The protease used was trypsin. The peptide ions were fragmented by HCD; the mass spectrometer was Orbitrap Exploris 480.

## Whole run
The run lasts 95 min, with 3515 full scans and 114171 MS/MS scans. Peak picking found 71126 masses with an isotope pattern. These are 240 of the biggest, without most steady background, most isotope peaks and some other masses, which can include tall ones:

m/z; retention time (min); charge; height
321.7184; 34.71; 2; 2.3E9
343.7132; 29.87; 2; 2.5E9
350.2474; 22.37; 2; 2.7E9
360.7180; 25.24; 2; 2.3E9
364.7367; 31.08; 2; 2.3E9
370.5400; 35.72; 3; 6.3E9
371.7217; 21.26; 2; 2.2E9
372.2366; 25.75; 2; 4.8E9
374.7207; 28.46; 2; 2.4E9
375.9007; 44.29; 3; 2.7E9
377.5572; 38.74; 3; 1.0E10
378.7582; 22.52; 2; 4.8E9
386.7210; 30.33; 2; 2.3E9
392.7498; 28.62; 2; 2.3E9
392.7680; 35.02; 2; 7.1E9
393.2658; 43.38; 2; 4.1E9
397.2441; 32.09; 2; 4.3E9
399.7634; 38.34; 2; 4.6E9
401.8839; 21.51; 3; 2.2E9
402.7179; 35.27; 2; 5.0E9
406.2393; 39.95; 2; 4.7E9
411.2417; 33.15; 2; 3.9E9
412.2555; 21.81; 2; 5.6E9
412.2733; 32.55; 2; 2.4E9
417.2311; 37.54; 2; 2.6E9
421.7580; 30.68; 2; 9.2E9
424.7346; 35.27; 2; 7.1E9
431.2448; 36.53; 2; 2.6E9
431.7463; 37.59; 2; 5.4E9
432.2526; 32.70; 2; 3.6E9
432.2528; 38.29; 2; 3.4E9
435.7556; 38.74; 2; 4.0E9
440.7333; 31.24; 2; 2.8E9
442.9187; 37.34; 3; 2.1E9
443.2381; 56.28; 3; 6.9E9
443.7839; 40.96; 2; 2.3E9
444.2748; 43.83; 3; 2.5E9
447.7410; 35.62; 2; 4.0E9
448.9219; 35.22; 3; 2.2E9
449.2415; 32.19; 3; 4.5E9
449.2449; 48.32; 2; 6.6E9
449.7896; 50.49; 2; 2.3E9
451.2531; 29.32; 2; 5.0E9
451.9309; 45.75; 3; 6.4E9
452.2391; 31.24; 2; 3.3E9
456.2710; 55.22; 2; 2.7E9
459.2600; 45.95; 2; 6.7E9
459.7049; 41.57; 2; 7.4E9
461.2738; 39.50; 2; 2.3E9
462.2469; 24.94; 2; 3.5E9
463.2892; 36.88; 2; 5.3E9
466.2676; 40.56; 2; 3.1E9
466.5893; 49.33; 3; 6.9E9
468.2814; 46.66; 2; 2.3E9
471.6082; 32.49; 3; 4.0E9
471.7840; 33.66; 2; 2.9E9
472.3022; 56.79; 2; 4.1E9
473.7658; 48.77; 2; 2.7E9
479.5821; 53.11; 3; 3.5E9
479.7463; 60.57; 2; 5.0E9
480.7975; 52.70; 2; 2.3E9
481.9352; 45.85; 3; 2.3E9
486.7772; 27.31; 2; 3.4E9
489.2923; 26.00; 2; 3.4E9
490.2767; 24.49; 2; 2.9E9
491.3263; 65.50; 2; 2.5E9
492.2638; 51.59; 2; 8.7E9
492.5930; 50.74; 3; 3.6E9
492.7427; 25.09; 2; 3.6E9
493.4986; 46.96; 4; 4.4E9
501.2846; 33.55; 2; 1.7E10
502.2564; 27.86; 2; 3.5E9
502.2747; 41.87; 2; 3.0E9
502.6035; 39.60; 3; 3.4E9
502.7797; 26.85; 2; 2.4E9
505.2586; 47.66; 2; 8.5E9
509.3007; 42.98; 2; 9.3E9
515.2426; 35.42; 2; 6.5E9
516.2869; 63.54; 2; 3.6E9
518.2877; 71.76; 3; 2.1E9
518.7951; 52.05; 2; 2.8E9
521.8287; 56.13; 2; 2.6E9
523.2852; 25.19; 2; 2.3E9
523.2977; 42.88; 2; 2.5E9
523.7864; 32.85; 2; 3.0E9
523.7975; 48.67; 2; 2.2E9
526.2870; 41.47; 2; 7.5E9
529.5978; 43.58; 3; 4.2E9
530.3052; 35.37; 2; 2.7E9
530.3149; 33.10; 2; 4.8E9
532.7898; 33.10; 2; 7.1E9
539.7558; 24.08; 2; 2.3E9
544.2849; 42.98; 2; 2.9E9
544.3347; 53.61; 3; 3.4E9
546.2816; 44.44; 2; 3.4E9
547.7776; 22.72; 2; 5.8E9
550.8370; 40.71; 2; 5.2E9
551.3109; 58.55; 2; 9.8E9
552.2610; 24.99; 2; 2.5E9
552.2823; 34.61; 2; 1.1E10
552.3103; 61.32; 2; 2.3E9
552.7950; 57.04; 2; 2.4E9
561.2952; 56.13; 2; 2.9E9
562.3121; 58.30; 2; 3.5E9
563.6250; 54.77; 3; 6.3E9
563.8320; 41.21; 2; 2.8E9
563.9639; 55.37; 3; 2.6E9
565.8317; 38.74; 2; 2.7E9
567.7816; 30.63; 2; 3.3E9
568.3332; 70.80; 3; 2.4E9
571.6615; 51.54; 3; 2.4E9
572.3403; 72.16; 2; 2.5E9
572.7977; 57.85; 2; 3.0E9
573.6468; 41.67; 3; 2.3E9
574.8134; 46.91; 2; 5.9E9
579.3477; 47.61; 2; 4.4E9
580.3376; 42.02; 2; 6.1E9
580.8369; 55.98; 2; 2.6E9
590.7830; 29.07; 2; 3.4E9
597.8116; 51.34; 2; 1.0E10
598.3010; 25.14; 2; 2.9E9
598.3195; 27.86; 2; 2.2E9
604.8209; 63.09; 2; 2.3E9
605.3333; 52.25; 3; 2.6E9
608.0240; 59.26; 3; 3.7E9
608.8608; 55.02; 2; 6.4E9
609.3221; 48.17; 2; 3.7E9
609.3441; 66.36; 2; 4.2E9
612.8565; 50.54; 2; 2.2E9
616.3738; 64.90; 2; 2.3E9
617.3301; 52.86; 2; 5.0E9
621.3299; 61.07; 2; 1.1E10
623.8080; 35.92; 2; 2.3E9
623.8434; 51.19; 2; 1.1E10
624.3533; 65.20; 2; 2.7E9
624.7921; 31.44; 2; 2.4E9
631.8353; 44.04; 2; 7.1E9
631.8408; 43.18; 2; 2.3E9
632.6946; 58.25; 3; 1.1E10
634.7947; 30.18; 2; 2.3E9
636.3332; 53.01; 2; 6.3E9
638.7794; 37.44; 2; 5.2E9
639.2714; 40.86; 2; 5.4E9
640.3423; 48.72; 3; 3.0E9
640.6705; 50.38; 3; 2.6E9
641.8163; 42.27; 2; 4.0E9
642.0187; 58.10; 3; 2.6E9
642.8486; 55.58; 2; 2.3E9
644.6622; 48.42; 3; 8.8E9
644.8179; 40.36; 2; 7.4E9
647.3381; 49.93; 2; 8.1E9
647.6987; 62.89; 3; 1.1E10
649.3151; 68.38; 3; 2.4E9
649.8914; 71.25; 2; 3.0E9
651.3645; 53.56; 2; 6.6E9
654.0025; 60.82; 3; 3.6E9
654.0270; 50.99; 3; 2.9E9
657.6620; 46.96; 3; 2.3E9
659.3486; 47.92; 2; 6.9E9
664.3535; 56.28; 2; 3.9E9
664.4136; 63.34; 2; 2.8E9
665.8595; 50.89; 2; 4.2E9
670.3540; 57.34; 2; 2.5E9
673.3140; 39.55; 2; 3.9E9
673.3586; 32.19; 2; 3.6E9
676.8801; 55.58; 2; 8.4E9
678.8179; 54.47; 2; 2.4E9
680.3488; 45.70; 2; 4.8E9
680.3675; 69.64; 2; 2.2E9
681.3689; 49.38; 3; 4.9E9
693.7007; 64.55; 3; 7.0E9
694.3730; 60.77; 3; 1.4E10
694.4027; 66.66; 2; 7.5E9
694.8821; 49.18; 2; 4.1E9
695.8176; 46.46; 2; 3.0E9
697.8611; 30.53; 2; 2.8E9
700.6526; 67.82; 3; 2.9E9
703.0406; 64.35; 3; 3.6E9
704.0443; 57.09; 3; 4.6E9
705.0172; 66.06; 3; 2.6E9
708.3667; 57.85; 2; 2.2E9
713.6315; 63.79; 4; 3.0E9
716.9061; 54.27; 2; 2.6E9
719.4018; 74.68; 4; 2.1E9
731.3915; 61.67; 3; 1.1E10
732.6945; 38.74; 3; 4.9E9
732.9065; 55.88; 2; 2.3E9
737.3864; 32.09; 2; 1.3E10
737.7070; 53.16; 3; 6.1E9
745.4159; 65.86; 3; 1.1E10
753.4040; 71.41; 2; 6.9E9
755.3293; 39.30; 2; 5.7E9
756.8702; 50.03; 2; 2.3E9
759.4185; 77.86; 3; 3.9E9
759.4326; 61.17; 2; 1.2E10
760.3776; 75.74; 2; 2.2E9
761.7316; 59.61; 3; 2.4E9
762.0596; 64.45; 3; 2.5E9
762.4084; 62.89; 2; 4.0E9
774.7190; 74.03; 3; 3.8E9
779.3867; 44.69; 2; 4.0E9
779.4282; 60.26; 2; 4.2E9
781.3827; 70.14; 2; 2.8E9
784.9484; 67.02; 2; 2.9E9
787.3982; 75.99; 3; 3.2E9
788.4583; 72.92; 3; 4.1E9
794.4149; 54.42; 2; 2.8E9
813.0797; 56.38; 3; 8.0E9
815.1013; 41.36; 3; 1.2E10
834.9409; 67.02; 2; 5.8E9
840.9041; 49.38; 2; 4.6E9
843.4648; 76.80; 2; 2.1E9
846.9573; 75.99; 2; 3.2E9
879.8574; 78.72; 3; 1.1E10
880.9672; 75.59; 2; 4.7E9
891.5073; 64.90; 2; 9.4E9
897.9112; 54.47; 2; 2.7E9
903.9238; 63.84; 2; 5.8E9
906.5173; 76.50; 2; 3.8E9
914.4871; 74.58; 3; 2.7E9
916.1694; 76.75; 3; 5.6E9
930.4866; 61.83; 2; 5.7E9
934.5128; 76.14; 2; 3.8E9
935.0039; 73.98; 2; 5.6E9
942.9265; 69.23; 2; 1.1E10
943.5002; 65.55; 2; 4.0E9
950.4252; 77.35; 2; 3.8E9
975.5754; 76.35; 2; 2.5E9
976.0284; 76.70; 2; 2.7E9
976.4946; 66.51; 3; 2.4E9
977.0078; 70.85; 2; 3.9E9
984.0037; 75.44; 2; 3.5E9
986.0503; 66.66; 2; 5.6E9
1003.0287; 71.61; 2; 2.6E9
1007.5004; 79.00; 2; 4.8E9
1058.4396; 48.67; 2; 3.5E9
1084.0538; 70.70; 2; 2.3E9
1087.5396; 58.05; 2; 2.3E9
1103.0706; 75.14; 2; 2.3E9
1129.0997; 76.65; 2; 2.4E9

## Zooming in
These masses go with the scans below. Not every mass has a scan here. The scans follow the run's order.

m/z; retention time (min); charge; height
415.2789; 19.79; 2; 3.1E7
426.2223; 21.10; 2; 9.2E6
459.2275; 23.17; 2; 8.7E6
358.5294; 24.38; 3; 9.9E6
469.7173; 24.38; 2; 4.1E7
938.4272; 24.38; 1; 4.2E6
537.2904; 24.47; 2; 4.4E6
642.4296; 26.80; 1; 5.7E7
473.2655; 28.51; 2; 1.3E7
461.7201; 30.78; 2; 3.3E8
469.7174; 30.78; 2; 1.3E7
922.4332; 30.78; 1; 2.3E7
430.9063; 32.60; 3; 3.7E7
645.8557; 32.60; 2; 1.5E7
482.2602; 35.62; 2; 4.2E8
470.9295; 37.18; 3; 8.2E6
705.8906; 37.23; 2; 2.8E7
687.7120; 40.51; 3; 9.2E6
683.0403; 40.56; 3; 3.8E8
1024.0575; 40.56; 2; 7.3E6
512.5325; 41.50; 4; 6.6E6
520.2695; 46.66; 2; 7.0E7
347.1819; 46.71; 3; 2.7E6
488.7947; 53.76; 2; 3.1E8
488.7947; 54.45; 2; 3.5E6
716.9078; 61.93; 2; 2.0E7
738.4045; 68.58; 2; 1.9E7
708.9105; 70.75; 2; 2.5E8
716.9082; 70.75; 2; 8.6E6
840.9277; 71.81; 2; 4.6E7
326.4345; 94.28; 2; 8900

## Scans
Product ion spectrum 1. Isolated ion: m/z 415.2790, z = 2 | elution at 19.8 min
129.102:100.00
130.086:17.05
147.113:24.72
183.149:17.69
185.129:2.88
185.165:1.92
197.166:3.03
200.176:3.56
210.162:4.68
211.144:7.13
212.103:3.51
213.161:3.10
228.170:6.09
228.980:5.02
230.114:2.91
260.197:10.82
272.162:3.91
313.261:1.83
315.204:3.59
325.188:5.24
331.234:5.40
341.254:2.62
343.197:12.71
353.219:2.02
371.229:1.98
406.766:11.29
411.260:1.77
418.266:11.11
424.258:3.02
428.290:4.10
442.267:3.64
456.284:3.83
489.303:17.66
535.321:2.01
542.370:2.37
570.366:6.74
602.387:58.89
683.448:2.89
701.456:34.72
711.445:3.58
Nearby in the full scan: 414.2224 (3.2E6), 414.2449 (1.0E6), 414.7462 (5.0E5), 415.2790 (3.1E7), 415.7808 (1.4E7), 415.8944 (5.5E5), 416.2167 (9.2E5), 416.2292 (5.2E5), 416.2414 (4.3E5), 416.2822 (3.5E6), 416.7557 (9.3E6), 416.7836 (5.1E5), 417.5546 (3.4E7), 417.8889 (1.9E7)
Top hit: KVIASALK
Certainty: very high, 99%
Labelled peaks: 129.102 y(1)-H2O; 602.387 y(6); 701.456 y(7); 147.113 y(1); 489.303 y(5); 130.086 y(1)-NH3; 343.197 internal-IASA; 406.766 prec-NH3++; 418.266 y(4); 260.197 y(2); 211.144 b(2)-NH3; 570.366 b(6); 228.170 b(2); 331.234 y(3); 210.162 b(2)-H2O; 272.162 internal-IAS; 200.176 a(2); 212.103 internal-ASA-H2O; 213.161 internal-VI; 230.114 internal-ASA; 683.448 b(7); 185.129 internal-IA; 341.254 b(3); 542.370 a(6); 371.229 internal-VIAS; 185.165 internal-VI-CO; 313.261 a(3)

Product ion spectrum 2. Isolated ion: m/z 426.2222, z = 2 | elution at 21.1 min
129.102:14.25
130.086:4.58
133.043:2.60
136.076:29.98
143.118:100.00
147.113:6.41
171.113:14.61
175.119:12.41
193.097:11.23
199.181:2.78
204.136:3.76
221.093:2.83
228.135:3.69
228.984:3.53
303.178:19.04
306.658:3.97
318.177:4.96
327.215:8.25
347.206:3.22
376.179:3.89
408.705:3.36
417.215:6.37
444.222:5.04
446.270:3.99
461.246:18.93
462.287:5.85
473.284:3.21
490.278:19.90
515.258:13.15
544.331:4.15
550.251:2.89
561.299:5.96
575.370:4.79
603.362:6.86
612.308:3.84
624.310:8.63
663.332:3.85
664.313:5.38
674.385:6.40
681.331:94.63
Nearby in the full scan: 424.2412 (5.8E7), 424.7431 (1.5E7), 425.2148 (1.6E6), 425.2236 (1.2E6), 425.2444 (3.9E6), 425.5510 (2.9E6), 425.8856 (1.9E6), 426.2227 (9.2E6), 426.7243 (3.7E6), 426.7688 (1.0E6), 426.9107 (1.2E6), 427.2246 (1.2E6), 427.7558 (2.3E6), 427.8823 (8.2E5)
Top hit: GIGYNTAR
Certainty: very high, 98%
Labelled peaks: 143.118 a(2); 681.331 y(6); 136.076 imm. Y; 461.246 y(4); 171.113 b(2); 175.119 y(1); 193.097 internal-GY-CO; 624.310 y(5); 417.215 prec-H2O++; 664.313 y(6)-NH3; 444.222 y(4)-NH3; 228.135 b(3); 347.206 y(3); 221.093 internal-GY

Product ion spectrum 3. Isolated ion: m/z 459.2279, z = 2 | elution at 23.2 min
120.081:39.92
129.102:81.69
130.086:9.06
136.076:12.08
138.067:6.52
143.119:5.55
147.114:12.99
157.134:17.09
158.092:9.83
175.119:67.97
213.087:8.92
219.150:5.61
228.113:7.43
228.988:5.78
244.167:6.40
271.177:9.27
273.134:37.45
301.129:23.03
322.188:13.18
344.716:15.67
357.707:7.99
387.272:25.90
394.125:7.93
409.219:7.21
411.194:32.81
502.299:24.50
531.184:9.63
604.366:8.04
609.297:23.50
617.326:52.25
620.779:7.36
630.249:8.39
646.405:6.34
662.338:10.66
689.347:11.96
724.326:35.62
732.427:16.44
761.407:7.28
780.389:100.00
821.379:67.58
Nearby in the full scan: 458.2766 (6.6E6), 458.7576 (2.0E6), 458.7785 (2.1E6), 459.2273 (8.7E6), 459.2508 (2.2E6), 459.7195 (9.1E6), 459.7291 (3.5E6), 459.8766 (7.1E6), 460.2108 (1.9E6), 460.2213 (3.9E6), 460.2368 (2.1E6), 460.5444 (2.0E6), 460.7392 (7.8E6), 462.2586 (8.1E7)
Top hit: HYDDVLR
Certainty: very high, 99%
Labelled peaks: 780.389 y(6); 175.119 y(1); 617.326 y(5); 273.134 a(2); 387.272 y(3); 502.299 y(4); 301.129 b(2); 136.076 imm. Y; 158.092 y(1)-NH3; 531.184 b(4); 271.177 y(2)-NH3; 630.249 b(5); 394.125 internal-YDD

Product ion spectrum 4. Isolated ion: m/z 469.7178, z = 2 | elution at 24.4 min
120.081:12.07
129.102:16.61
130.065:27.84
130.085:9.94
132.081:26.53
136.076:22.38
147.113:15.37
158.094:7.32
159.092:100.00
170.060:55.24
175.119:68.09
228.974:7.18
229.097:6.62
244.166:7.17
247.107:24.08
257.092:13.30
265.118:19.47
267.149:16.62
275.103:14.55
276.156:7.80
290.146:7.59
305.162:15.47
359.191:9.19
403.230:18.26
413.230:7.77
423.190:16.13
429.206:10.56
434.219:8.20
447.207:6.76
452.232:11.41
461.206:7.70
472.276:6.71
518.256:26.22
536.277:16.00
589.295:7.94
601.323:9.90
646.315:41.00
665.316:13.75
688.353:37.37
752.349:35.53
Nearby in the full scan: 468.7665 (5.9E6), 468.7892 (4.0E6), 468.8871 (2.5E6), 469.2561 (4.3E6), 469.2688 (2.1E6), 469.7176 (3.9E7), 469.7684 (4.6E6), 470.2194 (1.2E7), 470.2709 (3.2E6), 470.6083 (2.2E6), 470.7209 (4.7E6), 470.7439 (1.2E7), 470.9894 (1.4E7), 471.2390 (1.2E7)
Top hit: WSEIM[+15.9949]EK
Certainty: very high, 99%
Labelled peaks: 159.092 imm. W; 688.353 y(6)-CH4SO; 752.349 y(6); 129.102 y(1)-H2O; 423.190 y(3); 536.277 y(4); 147.113 y(1); 665.316 y(5); 130.085 y(1)-NH3; 601.323 y(5)-CH4SO; 359.191 y(3)-CH4SO; 276.156 y(2); 461.206 prec-NH3++; 472.276 y(4)-CH4SO

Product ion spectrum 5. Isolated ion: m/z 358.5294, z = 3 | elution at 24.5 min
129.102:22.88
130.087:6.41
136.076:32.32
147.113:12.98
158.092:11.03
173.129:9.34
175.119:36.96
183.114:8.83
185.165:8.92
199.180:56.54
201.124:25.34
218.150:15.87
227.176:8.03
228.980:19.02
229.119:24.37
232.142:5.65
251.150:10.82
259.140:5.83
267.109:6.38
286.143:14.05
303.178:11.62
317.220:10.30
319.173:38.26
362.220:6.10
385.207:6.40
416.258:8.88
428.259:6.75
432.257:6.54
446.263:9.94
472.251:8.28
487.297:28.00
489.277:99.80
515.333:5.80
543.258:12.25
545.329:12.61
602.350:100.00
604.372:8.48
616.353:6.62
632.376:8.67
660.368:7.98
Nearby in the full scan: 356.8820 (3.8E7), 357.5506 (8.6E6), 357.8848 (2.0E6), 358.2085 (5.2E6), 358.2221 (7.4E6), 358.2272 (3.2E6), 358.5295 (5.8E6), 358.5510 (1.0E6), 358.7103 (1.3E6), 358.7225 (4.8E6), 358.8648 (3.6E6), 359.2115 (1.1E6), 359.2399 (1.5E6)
Top hit: YLHEVISGR
Certainty: very high, 99%
Labelled peaks: 319.173 y(3); 175.119 y(1); 136.076 imm. Y; 543.258 b(4); 158.092 y(1)-NH3; 660.368 y(6); 432.257 y(4); 232.142 y(2)

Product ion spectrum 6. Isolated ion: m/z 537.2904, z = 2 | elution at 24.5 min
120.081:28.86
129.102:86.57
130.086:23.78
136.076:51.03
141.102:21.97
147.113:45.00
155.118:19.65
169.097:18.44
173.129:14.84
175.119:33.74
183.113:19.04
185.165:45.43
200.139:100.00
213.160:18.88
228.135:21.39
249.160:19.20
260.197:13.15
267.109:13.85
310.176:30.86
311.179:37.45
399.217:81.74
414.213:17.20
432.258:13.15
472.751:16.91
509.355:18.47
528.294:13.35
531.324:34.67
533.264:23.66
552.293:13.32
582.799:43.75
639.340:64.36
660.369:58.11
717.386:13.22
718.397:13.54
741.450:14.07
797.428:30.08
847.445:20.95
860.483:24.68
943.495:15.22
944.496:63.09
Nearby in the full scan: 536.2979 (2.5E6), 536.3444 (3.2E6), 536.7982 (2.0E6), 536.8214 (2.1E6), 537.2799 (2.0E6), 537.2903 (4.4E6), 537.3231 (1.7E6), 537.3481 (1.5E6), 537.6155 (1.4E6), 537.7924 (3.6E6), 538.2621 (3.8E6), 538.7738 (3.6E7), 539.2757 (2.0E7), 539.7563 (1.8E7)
Same neutral mass as scan 5, in a different charge state and at about the same time. The peaks in common include scan 5's y(1), y(4) and y(6).
Top hit: YLHEVISGR
Certainty: very high, 99%
Labelled peaks: 399.217 y(7)++; 660.369 y(6); 136.076 imm. Y; 531.324 y(5); 175.119 y(1); 797.428 y(7); 249.160 a(2); 414.213 b(3); 432.258 y(4)

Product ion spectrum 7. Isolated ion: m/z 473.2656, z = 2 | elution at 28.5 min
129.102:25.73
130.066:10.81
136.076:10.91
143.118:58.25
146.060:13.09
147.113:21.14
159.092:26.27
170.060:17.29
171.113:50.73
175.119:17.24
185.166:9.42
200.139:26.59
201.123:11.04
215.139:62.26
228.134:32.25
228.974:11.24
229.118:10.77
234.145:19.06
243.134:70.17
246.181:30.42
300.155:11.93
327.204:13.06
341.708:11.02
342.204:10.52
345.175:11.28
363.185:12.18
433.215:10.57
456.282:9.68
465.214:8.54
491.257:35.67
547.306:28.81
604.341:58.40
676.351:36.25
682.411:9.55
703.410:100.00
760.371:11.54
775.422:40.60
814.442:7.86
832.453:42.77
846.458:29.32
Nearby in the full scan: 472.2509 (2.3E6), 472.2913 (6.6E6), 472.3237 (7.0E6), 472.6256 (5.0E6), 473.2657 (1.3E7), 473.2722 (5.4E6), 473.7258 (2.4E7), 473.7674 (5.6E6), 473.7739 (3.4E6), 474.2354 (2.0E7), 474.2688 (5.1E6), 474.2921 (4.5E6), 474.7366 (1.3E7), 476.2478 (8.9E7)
Top hit: VAVEALESK
Certainty: very high, 99%
Labelled peaks: 143.118 a(2); 171.113 b(2); 775.422 y(7); 676.351 y(6); 846.458 y(8); 547.306 y(5); 129.102 y(1)-H2O; 147.113 y(1); 234.145 y(2); 363.185 y(3); 300.155 internal-AVE; 345.175 y(3)-H2O

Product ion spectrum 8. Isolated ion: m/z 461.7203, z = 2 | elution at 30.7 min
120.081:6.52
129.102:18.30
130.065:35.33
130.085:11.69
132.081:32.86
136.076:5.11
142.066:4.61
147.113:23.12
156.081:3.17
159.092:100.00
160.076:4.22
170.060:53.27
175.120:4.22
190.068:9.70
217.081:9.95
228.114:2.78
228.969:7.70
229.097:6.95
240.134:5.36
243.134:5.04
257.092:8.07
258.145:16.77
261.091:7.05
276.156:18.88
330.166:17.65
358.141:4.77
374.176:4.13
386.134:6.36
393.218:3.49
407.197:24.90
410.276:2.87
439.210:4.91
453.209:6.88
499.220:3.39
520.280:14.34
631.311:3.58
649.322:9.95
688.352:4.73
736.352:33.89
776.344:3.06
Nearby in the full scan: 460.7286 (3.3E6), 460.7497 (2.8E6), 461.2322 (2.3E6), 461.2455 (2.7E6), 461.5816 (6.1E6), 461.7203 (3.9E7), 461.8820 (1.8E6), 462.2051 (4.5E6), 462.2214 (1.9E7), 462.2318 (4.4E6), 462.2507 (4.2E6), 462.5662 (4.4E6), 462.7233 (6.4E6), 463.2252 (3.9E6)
Relative to scan 4, this peptide measures about 16.00 Da lighter. The peaks in common include that scan's y(1) and y(2). Moved by the same mass: scan 4's y(3) to 407.197, y(4) to 520.280, y(5) to 649.322, y(6) to 736.352.
Top hit: WSEIMEK
Certainty: very high, 99%
Labelled peaks: 159.092 imm. W; 736.352 y(6); 407.197 y(3); 147.113 y(1); 276.156 y(2); 129.102 y(1)-H2O; 330.166 internal-SEI; 258.145 y(2)-H2O; 520.280 y(4); 130.085 y(1)-NH3; 217.081 internal-SE; 649.322 y(5); 261.091 internal-ME; 453.209 prec-NH3++; 243.134 internal-EI; 374.176 internal-EIM; 631.311 y(5)-H2O

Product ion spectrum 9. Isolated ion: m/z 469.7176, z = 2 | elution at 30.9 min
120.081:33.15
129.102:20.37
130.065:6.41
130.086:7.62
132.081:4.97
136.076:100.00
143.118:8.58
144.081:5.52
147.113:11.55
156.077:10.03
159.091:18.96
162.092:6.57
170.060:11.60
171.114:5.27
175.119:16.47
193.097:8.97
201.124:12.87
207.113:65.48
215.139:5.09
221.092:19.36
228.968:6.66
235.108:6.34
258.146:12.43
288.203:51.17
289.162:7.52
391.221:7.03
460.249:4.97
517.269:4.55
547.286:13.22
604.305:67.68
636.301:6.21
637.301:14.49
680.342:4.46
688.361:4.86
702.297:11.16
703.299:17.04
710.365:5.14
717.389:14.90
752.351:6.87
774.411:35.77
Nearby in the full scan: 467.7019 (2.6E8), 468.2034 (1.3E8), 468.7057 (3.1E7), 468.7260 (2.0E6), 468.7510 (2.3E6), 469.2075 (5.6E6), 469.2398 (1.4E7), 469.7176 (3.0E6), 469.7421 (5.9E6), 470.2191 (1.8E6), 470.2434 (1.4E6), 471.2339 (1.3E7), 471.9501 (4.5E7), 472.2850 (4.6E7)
Top hit: WSEIM[+15.9949]EK
Certainty: high, 90%
Labelled peaks: 129.102 y(1)-H2O; 159.091 imm. W; 258.146 y(2)-H2O; 147.113 y(1); 130.086 y(1)-NH3; 752.351 y(6)

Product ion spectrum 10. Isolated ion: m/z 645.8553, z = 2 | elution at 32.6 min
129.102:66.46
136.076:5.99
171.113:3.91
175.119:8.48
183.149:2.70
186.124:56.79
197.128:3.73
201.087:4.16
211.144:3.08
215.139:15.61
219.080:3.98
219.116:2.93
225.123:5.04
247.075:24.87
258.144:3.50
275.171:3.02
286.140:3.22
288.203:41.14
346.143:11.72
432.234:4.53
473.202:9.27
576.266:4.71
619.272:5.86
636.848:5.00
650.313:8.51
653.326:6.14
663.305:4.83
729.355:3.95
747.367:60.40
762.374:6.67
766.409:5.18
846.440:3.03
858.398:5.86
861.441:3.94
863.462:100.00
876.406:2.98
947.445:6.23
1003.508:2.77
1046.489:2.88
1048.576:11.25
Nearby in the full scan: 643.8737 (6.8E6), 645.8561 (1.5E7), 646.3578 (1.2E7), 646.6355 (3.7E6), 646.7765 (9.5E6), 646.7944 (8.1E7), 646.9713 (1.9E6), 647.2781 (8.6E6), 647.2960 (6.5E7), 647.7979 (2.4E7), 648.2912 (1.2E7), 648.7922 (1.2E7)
Top hit: ELGKPLYSDIR
Certainty: moderate, 80%
Lower-ranked matches: ELGKPIYSDIR (very low, 20%)
The sequence fits with Ile and with Leu.
Labelled peaks, assuming the first: 863.462 y(7); 186.124 internal-GK; 288.203 y(2); 215.139 a(2); 1048.576 y(9); 175.119 y(1); 653.326 y(5); 136.076 imm. Y; 766.409 y(6); 225.123 b(2)-H2O; 636.848 prec-H2O++; 576.266 internal-PLYSD; 432.234 y(7)++; 171.113 internal-LG; 211.144 internal-PL; 846.440 y(7)-NH3; 1003.508 b(9); 183.149 internal-PL-CO
Further peaks fit a co-eluting peptide: MDVAEPPYDQK (2+, m/z 646.79): 247.075 b(2); 275.171 y(2); 346.143 b(3); 650.313 y(5); 747.367 y(6); 876.406 y(7); 947.445 y(8)

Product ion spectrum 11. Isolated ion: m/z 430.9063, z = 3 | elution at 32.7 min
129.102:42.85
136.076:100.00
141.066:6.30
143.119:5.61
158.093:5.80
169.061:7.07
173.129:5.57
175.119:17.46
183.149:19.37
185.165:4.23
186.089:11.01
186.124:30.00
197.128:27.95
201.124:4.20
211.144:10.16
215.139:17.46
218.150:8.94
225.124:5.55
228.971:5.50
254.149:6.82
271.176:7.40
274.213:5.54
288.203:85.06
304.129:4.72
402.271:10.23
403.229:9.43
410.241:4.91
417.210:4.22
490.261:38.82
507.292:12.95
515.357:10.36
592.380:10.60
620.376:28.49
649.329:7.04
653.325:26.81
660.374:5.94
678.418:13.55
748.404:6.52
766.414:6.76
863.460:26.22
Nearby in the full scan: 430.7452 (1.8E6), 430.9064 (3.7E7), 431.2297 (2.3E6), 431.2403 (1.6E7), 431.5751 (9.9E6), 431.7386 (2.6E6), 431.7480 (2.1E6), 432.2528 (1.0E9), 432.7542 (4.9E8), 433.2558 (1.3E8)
Top hit: ELGKPLYSDIR
Certainty: moderate, 80%
Lower-ranked matches: ELGKPIYSDIR (very low, 20%)
The sequence fits with Ile and with Leu.
Labelled peaks, assuming the first: 136.076 imm. Y; 288.203 y(2); 490.261 y(4); 186.124 internal-GK; 620.376 b(6)-H2O; 653.325 y(5); 863.460 y(7); 183.149 internal-PL-CO; 175.119 y(1); 215.139 a(2); 507.292 b(5)-H2O; 211.144 internal-PL; 403.229 y(3); 271.176 y(2)-NH3; 254.149 b(5)-H2O++; 766.414 y(6); 748.404 y(6)-H2O; 158.093 y(1)-NH3; 225.124 b(2)-H2O; 410.241 b(4)-H2O

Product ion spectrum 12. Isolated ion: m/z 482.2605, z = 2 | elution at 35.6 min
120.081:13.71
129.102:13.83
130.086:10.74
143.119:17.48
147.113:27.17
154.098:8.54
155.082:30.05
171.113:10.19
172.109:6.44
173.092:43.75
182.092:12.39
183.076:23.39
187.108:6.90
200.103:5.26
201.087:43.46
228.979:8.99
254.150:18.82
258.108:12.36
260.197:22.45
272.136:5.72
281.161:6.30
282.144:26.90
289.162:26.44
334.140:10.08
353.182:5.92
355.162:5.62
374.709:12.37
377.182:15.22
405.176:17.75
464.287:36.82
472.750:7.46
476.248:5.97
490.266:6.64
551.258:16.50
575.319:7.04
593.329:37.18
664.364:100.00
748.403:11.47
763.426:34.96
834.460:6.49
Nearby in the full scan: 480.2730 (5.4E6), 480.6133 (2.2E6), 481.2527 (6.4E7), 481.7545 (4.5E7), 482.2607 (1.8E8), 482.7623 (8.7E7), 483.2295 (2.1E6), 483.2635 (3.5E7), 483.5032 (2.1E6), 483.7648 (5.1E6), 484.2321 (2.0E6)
Top hit: EALENFLK
Certainty: moderate, 70%
Lower-ranked matches: something unlisted (very low, 30%)
Labelled peaks: 173.092 a(2); 201.087 b(2); 763.426 y(6); 147.113 y(1); 183.076 b(2)-H2O; 260.197 y(2); 129.102 y(1)-H2O; 120.081 imm. F; 130.086 y(1)-NH3; 834.460 y(7)

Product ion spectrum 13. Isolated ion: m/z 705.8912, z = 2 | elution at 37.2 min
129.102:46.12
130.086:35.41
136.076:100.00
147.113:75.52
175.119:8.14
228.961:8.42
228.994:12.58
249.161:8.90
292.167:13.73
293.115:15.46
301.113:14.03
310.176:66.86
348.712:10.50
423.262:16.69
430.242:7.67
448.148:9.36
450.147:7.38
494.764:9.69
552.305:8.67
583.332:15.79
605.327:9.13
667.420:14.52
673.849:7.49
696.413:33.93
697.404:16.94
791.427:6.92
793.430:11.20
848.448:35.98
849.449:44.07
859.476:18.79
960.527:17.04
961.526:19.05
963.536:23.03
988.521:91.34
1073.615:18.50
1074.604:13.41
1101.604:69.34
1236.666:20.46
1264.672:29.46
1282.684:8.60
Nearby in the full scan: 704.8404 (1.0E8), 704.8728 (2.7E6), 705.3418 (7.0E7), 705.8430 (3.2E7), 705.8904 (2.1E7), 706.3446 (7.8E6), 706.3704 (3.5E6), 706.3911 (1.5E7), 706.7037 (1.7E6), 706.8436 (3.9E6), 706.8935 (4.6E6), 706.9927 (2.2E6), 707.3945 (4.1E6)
Top hit: RIGQQIYELYK
Certainty: very high, 99%
Labelled peaks: 136.076 imm. Y; 988.521 b(8); 147.113 y(1); 1101.604 b(9); 310.176 y(2); 129.102 y(1)-H2O; 130.086 y(1)-NH3; 696.413 b(6); 1264.672 b(10); 1236.666 y(10)-H2O; 859.476 b(7); 1073.615 a(9); 960.527 a(8); 423.262 y(3); 583.332 b(5); 293.115 internal-YE; 292.167 b(5)++; 348.712 b(6)++; 494.764 b(8)++; 552.305 y(4); 430.242 b(7)++
Further peaks fit a co-eluting peptide: ADNM[+15.9949]IGSVTSIER (2+, m/z 704.84): 175.119 y(1); 301.113 b(3); 448.148 b(4); 605.327 y(5); 791.427 y(7); 848.448 y(8); 961.526 y(9)

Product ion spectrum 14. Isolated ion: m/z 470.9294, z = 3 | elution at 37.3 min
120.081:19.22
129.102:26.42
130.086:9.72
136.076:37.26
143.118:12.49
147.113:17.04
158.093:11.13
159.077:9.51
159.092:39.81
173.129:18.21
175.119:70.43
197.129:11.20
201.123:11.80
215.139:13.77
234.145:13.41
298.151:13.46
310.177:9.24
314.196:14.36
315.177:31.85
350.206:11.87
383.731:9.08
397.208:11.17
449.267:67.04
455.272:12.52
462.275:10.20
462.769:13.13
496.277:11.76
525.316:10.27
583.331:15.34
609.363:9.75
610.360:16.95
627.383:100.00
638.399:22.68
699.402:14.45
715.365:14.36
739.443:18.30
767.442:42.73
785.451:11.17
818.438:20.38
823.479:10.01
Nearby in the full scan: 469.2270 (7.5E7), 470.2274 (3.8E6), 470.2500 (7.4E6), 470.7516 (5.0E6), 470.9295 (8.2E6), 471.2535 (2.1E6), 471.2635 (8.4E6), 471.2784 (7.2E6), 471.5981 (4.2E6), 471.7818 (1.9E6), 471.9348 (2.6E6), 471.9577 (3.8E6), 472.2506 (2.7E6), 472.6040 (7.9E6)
Same neutral mass as scan 13, in a different charge state and at about the same time. Recurring here: scan 13's b(5), y(1) and y(2).
Top hit: RIGQQIYELYK
Certainty: high, 90%
Labelled peaks: 136.076 imm. Y; 129.102 y(1)-H2O; 147.113 y(1); 583.331 b(5); 715.365 y(5); 455.272 b(4); 130.086 y(1)-NH3; 310.177 y(2)

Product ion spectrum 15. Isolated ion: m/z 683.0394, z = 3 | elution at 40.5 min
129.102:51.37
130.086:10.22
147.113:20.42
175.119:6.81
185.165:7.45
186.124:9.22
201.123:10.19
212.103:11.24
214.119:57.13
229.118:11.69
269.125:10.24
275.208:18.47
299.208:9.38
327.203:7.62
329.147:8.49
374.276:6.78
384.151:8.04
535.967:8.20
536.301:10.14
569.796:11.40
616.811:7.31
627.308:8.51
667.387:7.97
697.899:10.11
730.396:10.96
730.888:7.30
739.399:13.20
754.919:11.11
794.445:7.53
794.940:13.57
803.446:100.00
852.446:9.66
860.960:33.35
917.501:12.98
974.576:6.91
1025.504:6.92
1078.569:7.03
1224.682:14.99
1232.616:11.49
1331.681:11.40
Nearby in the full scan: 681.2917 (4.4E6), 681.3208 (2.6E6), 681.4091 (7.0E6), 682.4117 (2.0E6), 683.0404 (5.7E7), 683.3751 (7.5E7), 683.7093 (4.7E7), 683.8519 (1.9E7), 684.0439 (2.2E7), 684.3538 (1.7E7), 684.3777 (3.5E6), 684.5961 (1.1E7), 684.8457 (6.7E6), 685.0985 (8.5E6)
Top hit: GGVIDPNGLSYSK[+14.0157]LEEVKK
Certainty: low, 50%
Lower-ranked matches: GGVIDPNGLSYSKLE[+14.0157]EVKK (very low, 15%); GGVIDPNGLSYSKLEE[+14.0157]VKK (very low, 15%); something unlisted (very low, 20%)
The fragments leave the site open.
Labelled peaks, assuming the first: 803.446 y(14)++; 214.119 b(3); 129.102 y(1)-H2O; 860.960 y(15)++; 147.113 y(1); 275.208 y(2); 1224.682 y(10); 794.940 y(14)-NH3++; 917.501 y(16)++; 229.118 internal-ID; 212.103 internal-PN; 754.919 y(13)++; 269.125 internal-PNG; 130.086 y(1)-NH3; 201.123 internal-LS; 697.899 y(12)++; 852.446 y(15)-NH3++; 299.208 a(4); 186.124 a(3); 384.151 internal-DPNG; 327.203 b(4); 794.445 y(14)-H2O++; 374.276 y(3)

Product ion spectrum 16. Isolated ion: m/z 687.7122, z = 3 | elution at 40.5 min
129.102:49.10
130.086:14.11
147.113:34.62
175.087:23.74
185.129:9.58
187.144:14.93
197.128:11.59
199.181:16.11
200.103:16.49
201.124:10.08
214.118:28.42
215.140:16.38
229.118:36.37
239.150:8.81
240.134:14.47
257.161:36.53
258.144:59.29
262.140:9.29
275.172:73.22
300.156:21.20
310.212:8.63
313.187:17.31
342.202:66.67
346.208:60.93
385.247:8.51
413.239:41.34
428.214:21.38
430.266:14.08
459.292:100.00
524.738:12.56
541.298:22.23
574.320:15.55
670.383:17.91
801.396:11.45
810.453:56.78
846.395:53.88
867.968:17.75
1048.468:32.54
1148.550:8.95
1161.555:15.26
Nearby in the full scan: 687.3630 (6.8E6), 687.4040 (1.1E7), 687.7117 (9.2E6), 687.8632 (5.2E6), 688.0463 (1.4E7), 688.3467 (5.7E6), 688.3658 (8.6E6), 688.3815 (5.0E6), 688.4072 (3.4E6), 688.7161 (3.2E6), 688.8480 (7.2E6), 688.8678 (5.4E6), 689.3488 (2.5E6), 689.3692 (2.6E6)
Top hit: GGVIDPNGLSYSK[+14.0157]LEEVK[+14.0157]K
Certainty: very low, 15%
Lower-ranked matches: GGVIDPNGLSYSKLE[+14.0157]EVK[+14.0157]K (very low, 5%); GGVIDPNGLSYSKLEE[+14.0157]VK[+14.0157]K (very low, 5%); GGVIDPNGLSYSK[+14.0157]LE[+14.0157]EVKK (very low, 5%); something unlisted (moderate, 70%)
The fragments leave the site open.
Labelled peaks, assuming the first: 810.453 y(14)++; 129.102 y(1)-H2O; 147.113 y(1); 214.118 b(3); 867.968 y(15)++; 130.086 y(1)-NH3

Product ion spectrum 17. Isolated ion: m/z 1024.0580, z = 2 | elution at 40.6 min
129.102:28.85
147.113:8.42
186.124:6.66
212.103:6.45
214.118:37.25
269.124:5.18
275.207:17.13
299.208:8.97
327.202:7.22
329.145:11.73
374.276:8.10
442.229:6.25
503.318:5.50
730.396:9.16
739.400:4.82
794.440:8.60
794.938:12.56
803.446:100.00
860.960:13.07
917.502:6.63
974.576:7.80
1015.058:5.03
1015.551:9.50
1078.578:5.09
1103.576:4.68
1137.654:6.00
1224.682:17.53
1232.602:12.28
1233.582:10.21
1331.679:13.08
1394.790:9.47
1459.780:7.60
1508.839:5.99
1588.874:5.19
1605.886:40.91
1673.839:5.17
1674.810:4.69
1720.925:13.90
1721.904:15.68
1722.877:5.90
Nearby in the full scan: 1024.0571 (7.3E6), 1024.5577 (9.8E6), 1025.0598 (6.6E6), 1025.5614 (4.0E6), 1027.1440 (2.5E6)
Top hit: GGVIDPNGLSYSK[+14.0157]LEEVKK
Certainty: moderate, 65%
Lower-ranked matches: GGVIDPNGLSYSKLE[+14.0157]EVKK (very low, 20%); something unlisted (very low, 15%)
The fragments leave the site open.
Labelled peaks, assuming the first: 803.446 y(14)++; 1605.886 y(14); 214.118 b(3); 129.102 y(1)-H2O; 1224.682 y(10); 275.207 y(2); 1720.925 y(15); 860.960 y(15)++; 794.938 y(14)-NH3++; 1015.551 prec-NH3++; 1394.790 y(12); 299.208 a(4); 794.440 y(14)-H2O++; 147.113 y(1); 374.276 y(3); 327.202 b(4); 186.124 a(3); 917.502 y(16)++; 212.103 internal-PN; 442.229 b(5); 1137.654 y(9); 1508.839 y(13); 503.318 y(4); 269.124 internal-PNG; 1673.839 b(16); 1015.058 prec-H2O++

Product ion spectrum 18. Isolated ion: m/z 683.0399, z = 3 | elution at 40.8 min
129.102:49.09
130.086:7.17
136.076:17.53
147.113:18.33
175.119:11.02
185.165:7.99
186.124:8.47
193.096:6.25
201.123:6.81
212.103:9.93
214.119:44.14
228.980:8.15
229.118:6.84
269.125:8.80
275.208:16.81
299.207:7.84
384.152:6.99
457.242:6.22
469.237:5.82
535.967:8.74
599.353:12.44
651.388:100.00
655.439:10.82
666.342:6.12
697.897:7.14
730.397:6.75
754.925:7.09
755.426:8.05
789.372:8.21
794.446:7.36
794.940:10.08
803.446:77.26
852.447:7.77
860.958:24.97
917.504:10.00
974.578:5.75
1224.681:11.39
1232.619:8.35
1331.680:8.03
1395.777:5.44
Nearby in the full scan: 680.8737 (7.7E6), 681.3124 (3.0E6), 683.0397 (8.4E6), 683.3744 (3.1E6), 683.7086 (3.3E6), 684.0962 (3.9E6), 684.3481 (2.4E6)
Top hit: GGVIDPNGLSYSK[+14.0157]LEEVKK
Certainty: low, 50%
Lower-ranked matches: GGVIDPNGLSYSKLE[+14.0157]EVKK (very low, 15%); GGVIDPNGLSYSKLEE[+14.0157]VKK (very low, 15%); something unlisted (very low, 20%)
The fragments leave the site open.
Labelled peaks, assuming the first: 803.446 y(14)++; 129.102 y(1)-H2O; 214.119 b(3); 860.958 y(15)++; 147.113 y(1); 136.076 imm. Y; 275.208 y(2); 1224.681 y(10); 794.940 y(14)-NH3++; 917.504 y(16)++; 212.103 internal-PN; 269.125 internal-PNG; 186.124 a(3); 755.426 y(13)++ isotope; 852.447 y(15)-NH3++; 794.446 y(14)-H2O++; 130.086 y(1)-NH3; 697.897 y(12)++; 754.925 y(13)++; 384.152 internal-DPNG; 229.118 internal-ID; 201.123 internal-LS; 469.237 internal-PNGLS; 974.578 y(8)

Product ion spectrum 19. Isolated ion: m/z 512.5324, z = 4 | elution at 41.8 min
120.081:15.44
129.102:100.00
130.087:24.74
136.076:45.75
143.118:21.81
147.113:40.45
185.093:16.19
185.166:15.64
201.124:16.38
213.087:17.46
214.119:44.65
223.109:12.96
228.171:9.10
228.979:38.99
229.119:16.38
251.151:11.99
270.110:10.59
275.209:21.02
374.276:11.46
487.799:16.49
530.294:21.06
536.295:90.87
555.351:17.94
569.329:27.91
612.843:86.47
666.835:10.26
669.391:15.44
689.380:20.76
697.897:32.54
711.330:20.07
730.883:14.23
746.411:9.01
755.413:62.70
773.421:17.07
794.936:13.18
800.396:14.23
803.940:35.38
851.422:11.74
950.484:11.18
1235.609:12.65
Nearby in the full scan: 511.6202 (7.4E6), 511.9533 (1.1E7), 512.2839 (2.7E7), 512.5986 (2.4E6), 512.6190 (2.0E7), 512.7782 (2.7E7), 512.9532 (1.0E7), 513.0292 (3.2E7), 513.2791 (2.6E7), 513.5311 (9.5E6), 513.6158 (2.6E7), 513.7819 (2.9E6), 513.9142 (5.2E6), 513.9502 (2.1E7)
Top hit: GGVIDPNGLSYSK[+14.0157]LEEVKK
Certainty: low, 50%
Lower-ranked matches: GGVIDPNGLSYSKLE[+14.0157]EVKK (very low, 15%); GGVIDPNGLSYSKLEE[+14.0157]VKK (very low, 15%); something unlisted (very low, 20%)
The fragments leave the site open.
Labelled peaks, assuming the first: 129.102 y(1)-H2O; 612.843 y(10)++; 136.076 imm. Y; 214.119 b(3); 147.113 y(1); 697.897 y(12)++; 569.329 y(9)++; 130.087 y(1)-NH3; 275.209 y(2); 689.380 y(12)-NH3++; 487.799 y(8)++; 669.391 y(11)++; 794.936 y(14)-NH3++; 374.276 y(3); 746.411 y(13)-NH3++

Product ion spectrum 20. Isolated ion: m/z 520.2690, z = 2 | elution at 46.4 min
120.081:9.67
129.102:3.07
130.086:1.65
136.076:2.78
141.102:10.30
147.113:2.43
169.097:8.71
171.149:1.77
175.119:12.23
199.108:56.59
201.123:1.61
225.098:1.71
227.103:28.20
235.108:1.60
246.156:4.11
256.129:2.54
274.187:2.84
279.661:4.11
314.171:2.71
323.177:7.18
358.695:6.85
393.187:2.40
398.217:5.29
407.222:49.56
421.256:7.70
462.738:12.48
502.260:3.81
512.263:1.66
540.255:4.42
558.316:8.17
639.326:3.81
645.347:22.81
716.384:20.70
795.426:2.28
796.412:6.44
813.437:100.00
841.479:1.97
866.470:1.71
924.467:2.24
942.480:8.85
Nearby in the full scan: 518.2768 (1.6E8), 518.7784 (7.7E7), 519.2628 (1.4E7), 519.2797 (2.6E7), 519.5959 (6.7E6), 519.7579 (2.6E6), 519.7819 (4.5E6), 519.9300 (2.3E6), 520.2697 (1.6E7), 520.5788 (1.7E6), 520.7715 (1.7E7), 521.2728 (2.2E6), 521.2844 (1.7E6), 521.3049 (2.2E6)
Top hit: PEPASHFVR
Certainty: very high, 99%
Labelled peaks: 813.437 y(7); 199.108 a(2); 407.222 y(7)++; 227.103 b(2); 645.347 y(5); 716.384 y(6); 462.738 y(8)-H2O++; 175.119 y(1); 141.102 internal-PA-CO; 120.081 imm. F; 942.480 y(8); 169.097 internal-PA; 558.316 y(4); 421.256 y(3); 323.177 y(5)++; 358.695 y(6)++; 796.412 y(7)-NH3; 398.217 y(7)-H2O++; 540.255 internal-PASHF; 279.661 y(4)++; 639.326 internal-PASHFV; 274.187 y(2); 314.171 y(5)-H2O++; 256.129 internal-PAS; 393.187 internal-PASH; 795.426 y(7)-H2O; 924.467 y(8)-H2O; 225.098 internal-SH

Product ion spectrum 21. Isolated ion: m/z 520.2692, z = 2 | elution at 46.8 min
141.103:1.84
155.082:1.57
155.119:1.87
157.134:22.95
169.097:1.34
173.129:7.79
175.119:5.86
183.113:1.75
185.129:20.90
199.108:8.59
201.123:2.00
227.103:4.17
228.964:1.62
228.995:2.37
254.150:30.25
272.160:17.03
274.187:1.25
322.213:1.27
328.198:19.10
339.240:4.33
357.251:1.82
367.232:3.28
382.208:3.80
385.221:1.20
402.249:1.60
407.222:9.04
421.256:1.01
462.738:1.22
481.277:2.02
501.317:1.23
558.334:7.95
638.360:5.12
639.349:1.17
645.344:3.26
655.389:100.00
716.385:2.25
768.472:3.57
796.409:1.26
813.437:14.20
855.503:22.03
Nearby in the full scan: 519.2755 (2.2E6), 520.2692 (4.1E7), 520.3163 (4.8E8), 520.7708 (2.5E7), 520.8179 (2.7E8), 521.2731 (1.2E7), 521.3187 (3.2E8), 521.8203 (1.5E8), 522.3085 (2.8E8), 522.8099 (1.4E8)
The same precursor as scan 20 and at about the same time. Recurring here: scan 20's b(2), y(1), y(2), y(3), y(5), y(6), y(7) and y(7)++.
Top hit: PEPASHFVR
Certainty: very high, 99%
Labelled peaks: 813.437 y(7); 407.222 y(7)++; 199.108 a(2); 175.119 y(1); 227.103 b(2); 645.344 y(5); 716.385 y(6); 796.409 y(7)-NH3; 274.187 y(2); 462.738 y(8)-H2O++; 421.256 y(3)

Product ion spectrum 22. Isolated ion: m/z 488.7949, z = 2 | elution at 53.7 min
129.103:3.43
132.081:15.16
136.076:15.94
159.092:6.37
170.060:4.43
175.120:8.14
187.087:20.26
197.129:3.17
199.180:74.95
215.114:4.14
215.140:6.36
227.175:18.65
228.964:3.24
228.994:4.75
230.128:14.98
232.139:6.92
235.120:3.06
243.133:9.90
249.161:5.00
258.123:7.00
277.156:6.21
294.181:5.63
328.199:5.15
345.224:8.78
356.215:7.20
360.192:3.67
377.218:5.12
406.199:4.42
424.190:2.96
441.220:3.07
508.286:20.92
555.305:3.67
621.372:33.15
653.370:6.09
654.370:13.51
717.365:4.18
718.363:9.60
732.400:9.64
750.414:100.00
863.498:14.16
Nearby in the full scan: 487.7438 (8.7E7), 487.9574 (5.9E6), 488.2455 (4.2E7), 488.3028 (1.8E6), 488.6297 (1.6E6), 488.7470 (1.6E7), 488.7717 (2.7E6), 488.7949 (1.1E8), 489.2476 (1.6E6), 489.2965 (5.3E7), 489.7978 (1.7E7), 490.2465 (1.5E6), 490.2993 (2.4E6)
Top hit: LIELYLGR
Certainty: very high, 99%
Labelled peaks: 750.414 y(6); 199.180 a(2); 621.372 y(5); 508.286 y(4); 227.175 b(2); 136.076 imm. Y; 863.498 y(7); 243.133 internal-IE; 732.400 y(6)-H2O; 345.224 y(3); 175.120 y(1); 356.215 b(3); 232.139 y(2); 215.140 internal-IE-CO; 277.156 internal-LY; 328.199 y(3)-NH3; 249.161 internal-LY-CO; 406.199 internal-ELY; 215.114 y(2)-NH3

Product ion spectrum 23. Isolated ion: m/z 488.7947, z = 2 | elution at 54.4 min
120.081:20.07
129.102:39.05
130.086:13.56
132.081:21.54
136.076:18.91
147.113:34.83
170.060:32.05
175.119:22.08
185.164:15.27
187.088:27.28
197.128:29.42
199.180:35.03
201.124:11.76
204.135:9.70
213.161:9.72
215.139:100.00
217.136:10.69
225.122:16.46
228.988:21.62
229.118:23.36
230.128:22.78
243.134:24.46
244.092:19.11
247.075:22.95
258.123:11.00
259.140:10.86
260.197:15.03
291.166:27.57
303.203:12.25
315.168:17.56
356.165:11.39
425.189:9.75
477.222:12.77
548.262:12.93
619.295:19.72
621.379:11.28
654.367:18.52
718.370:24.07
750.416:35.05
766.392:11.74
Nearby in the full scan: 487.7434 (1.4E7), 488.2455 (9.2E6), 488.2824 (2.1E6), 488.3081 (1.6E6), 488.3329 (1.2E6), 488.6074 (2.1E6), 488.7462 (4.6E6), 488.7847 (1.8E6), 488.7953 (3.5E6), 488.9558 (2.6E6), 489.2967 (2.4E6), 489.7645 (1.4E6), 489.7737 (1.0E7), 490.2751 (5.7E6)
Same precursor as scan 22. Recurring here: scan 22's y(1), y(5) and y(6).
Top hit: LIELYLGR
Certainty: high, 90%
Labelled peaks: 750.416 y(6); 199.180 a(2); 175.119 y(1); 136.076 imm. Y; 621.379 y(5)

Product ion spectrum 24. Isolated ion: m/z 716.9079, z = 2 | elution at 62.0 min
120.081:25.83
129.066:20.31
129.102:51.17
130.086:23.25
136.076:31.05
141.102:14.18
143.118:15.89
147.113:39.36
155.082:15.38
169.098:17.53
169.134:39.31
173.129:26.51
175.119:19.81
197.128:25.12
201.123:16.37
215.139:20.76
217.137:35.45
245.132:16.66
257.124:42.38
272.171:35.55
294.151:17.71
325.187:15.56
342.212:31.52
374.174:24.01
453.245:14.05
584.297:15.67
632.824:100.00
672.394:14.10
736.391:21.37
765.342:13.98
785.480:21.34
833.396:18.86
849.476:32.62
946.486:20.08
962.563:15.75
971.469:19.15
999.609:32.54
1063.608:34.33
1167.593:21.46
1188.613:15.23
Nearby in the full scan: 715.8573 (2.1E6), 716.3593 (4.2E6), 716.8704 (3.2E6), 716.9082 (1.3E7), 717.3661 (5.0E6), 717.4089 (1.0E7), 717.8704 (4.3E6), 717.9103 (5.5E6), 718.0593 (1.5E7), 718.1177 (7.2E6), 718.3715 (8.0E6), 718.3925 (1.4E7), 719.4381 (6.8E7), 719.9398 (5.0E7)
Top hit: GAAGITILTLEVM[+15.9949]K
Certainty: very high, 99%
Labelled peaks: 129.102 y(1)-H2O; 257.124 b(4); 147.113 y(1); 1063.608 y(9); 849.476 y(7); 999.609 y(9)-CH4SO; 130.086 y(1)-NH3; 736.391 y(6); 785.480 y(7)-CH4SO; 129.066 b(2); 294.151 y(2); 962.563 y(8); 672.394 y(6)-CH4SO; 453.245 b(6)-H2O

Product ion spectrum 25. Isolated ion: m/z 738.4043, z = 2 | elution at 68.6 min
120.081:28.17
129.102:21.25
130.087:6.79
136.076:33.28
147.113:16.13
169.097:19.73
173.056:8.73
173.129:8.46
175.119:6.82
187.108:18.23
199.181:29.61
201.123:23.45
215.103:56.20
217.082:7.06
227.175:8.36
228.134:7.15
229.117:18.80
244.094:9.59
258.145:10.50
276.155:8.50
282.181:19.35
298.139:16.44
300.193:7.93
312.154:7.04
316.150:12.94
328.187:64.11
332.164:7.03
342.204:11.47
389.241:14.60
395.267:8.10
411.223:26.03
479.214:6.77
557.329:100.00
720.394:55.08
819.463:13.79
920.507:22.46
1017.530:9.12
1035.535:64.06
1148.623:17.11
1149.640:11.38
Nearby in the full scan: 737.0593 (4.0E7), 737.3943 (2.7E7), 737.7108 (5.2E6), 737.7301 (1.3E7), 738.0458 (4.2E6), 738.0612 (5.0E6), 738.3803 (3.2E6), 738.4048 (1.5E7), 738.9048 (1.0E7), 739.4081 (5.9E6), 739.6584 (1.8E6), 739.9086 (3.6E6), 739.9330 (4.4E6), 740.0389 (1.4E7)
Top hit: VDLIDTVYPALEK
Certainty: very high, 99%
Labelled peaks: 557.329 y(5); 328.187 b(3); 1035.535 y(9); 215.103 b(2); 720.394 y(6); 136.076 imm. Y; 199.181 internal-LI-CO; 411.223 internal-PALE; 201.123 internal-TV; 920.507 y(8); 129.102 y(1)-H2O; 169.097 internal-PA; 282.181 internal-PAL; 229.117 internal-DL; 187.108 a(2); 1148.623 y(10); 298.139 internal-DTV-H2O; 147.113 y(1); 389.241 y(3); 819.463 y(7); 316.150 internal-DTV; 342.204 internal-DLI; 258.145 y(2)-H2O; 1017.530 y(9)-H2O; 276.155 y(2); 173.129 internal-TV-CO; 227.175 internal-LI; 300.193 a(3); 217.082 internal-DT; 130.087 y(1)-NH3; 479.214 internal-DTVY

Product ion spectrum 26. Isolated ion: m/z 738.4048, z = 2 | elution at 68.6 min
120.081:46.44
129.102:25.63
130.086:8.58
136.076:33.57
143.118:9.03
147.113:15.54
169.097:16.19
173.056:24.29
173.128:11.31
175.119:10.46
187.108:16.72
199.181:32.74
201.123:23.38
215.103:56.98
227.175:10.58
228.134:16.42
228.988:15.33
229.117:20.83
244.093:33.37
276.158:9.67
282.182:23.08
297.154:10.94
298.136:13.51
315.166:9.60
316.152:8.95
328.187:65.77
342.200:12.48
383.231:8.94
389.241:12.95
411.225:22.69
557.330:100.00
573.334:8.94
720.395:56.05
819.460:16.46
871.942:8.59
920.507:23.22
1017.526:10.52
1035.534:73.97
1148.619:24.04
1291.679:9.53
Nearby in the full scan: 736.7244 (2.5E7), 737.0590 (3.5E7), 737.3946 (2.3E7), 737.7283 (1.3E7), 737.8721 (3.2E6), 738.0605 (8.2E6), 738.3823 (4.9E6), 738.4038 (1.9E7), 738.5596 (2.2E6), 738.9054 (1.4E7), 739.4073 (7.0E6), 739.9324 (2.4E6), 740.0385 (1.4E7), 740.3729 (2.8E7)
The same precursor as scan 25 and at about the same time. Recurring here: scan 25's y(2), y(3), y(5), y(6), y(7), y(8), y(9) and y(10).
Top hit: VDLIDTVYPALEK
Certainty: very high, 99%
Labelled peaks: 557.330 y(5); 1035.534 y(9); 328.187 b(3); 215.103 b(2); 720.395 y(6); 136.076 imm. Y; 199.181 internal-LI-CO; 129.102 y(1)-H2O; 1148.619 y(10); 201.123 internal-TV; 920.507 y(8); 282.182 internal-PAL; 411.225 internal-PALE; 229.117 internal-DL; 187.108 a(2); 819.460 y(7); 169.097 internal-PA; 147.113 y(1); 389.241 y(3); 342.200 internal-DLI; 173.128 internal-TV-CO; 227.175 internal-LI; 1017.526 y(9)-H2O; 276.158 y(2); 316.152 internal-DTV; 130.086 y(1)-NH3

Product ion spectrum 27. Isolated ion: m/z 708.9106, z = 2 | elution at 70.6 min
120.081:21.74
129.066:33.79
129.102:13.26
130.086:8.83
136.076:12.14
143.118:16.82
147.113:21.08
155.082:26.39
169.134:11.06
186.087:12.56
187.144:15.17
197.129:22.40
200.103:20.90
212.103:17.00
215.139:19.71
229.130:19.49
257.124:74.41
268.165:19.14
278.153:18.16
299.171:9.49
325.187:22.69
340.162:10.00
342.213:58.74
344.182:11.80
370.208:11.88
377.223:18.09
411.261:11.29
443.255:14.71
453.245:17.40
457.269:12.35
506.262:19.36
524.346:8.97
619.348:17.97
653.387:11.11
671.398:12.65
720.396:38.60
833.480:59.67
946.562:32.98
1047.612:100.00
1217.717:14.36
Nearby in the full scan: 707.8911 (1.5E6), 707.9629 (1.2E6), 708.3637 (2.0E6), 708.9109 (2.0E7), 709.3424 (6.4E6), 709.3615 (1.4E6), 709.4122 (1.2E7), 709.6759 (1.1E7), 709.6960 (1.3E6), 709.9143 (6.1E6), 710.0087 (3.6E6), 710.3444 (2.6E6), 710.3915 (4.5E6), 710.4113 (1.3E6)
Relative to scan 24, this peptide measures about 15.99 Da lighter. The peaks in common include scan 24's b(2), b(4) and y(1). Moved by the same mass: scan 24's y(2) to 278.153, y(6) to 720.396, y(7) to 833.480, y(8) to 946.562, y(9) to 1047.612.
Top hit: GAAGITILTLEVMK
Certainty: very high, 99%
Labelled peaks: 1047.612 y(9); 257.124 b(4); 833.480 y(7); 342.213 a(5); 720.396 y(6); 129.066 b(2); 946.562 y(8); 197.129 internal-IT-H2O; 147.113 y(1); 200.103 b(3); 215.139 internal-IT; 229.130 a(4); 506.262 y(4); 278.153 y(2); 377.223 y(3); 619.348 y(5); 453.245 b(6)-H2O; 187.144 internal-IT-CO; 1217.717 y(11); 129.102 y(1)-H2O; 671.398 y(13)-H2O++; 457.269 internal-LTLE; 370.208 b(5); 344.182 internal-TLE; 130.086 y(1)-NH3

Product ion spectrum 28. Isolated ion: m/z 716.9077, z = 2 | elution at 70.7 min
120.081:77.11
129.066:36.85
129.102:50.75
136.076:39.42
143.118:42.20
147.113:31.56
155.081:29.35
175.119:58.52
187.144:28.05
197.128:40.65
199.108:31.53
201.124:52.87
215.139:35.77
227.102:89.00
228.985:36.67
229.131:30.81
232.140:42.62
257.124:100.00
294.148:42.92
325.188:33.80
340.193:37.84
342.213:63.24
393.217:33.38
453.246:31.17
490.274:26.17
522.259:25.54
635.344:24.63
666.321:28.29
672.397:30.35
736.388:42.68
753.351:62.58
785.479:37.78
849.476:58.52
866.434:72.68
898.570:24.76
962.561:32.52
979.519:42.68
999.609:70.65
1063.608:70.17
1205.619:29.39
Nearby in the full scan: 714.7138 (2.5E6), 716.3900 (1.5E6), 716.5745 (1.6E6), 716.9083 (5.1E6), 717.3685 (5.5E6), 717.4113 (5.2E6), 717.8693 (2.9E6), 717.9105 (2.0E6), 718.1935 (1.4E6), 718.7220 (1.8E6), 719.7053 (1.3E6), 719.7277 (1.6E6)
Same precursor as scan 24, but 9 min later. The peaks in common include that scan's b(2), b(4), y(1), y(2), y(6), y(7), y(8) and y(9).
Top hit: GAAGITILTLEVM[+15.9949]K
Certainty: very high, 99%
Labelled peaks: 257.124 b(4); 999.609 y(9)-CH4SO; 1063.608 y(9); 849.476 y(7); 129.102 y(1)-H2O; 294.148 y(2); 736.388 y(6); 785.479 y(7)-CH4SO; 129.066 b(2); 393.217 y(3); 962.561 y(8); 147.113 y(1); 453.246 b(6)-H2O; 229.131 a(4); 672.397 y(6)-CH4SO; 522.259 y(4); 635.344 y(5)

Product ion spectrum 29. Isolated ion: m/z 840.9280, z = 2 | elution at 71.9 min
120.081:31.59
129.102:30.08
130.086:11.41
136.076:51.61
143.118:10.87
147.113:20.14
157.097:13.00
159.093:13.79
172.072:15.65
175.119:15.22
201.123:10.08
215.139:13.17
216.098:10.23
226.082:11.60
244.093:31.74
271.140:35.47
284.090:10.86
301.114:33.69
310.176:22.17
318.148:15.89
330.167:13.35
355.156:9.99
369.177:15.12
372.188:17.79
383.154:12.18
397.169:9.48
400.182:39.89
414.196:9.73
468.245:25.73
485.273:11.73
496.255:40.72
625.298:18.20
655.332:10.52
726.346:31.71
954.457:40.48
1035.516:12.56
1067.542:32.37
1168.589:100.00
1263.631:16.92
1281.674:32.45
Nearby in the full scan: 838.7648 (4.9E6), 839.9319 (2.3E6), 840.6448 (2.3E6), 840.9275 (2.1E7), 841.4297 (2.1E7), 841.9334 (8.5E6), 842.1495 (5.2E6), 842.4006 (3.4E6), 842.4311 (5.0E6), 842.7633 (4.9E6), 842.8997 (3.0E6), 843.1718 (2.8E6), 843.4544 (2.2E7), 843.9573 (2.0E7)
Top hit: no peptide assigned

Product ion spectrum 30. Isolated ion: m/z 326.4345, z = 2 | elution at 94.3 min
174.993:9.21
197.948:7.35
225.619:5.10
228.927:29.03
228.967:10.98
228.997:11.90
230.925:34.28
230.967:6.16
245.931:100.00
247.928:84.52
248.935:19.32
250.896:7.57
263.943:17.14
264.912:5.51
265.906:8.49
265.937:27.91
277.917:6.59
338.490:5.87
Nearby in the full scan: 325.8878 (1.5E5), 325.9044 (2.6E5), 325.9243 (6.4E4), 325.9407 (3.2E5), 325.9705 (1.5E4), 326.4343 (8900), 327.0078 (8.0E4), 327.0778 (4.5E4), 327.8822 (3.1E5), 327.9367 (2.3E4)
Top hit: no confident match

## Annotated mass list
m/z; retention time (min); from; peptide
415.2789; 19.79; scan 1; KVIASALK
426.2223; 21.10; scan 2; GIGYNTAR
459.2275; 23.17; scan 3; HYDDVLR
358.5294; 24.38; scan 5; YLHEVISGR
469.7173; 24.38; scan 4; WSEIM[+15.9949]EK
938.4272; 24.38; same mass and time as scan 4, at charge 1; WSEIM[+15.9949]EK
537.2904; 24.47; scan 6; YLHEVISGR
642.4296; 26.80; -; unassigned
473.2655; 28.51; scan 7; VAVEALESK
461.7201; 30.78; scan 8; WSEIMEK
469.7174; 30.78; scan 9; WSEIM[+15.9949]EK
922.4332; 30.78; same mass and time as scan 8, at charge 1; WSEIMEK
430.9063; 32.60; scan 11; ELGKPLYSDIR (I or L uncertain)
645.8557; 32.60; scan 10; ELGKPLYSDIR (I or L uncertain)
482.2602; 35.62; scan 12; EALENFLK (uncertain)
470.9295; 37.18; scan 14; RIGQQIYELYK
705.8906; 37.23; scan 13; RIGQQIYELYK
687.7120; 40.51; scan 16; GGVIDPNGLSYSK[+14.0157]LEEVK[+14.0157]K (only a guess)
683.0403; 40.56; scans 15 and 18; GGVIDPNGLSYSK[+14.0157]LEEVKK (site uncertain)
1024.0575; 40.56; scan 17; GGVIDPNGLSYSK[+14.0157]LEEVKK (site uncertain)
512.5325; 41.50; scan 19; GGVIDPNGLSYSK[+14.0157]LEEVKK (site uncertain)
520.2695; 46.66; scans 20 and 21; PEPASHFVR
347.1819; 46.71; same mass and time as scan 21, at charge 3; PEPASHFVR
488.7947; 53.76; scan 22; LIELYLGR
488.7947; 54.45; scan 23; LIELYLGR
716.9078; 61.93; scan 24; GAAGITILTLEVM[+15.9949]K
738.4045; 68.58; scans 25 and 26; VDLIDTVYPALEK
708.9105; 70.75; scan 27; GAAGITILTLEVMK
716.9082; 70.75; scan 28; GAAGITILTLEVM[+15.9949]K
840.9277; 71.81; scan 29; unassigned
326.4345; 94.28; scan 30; unassigned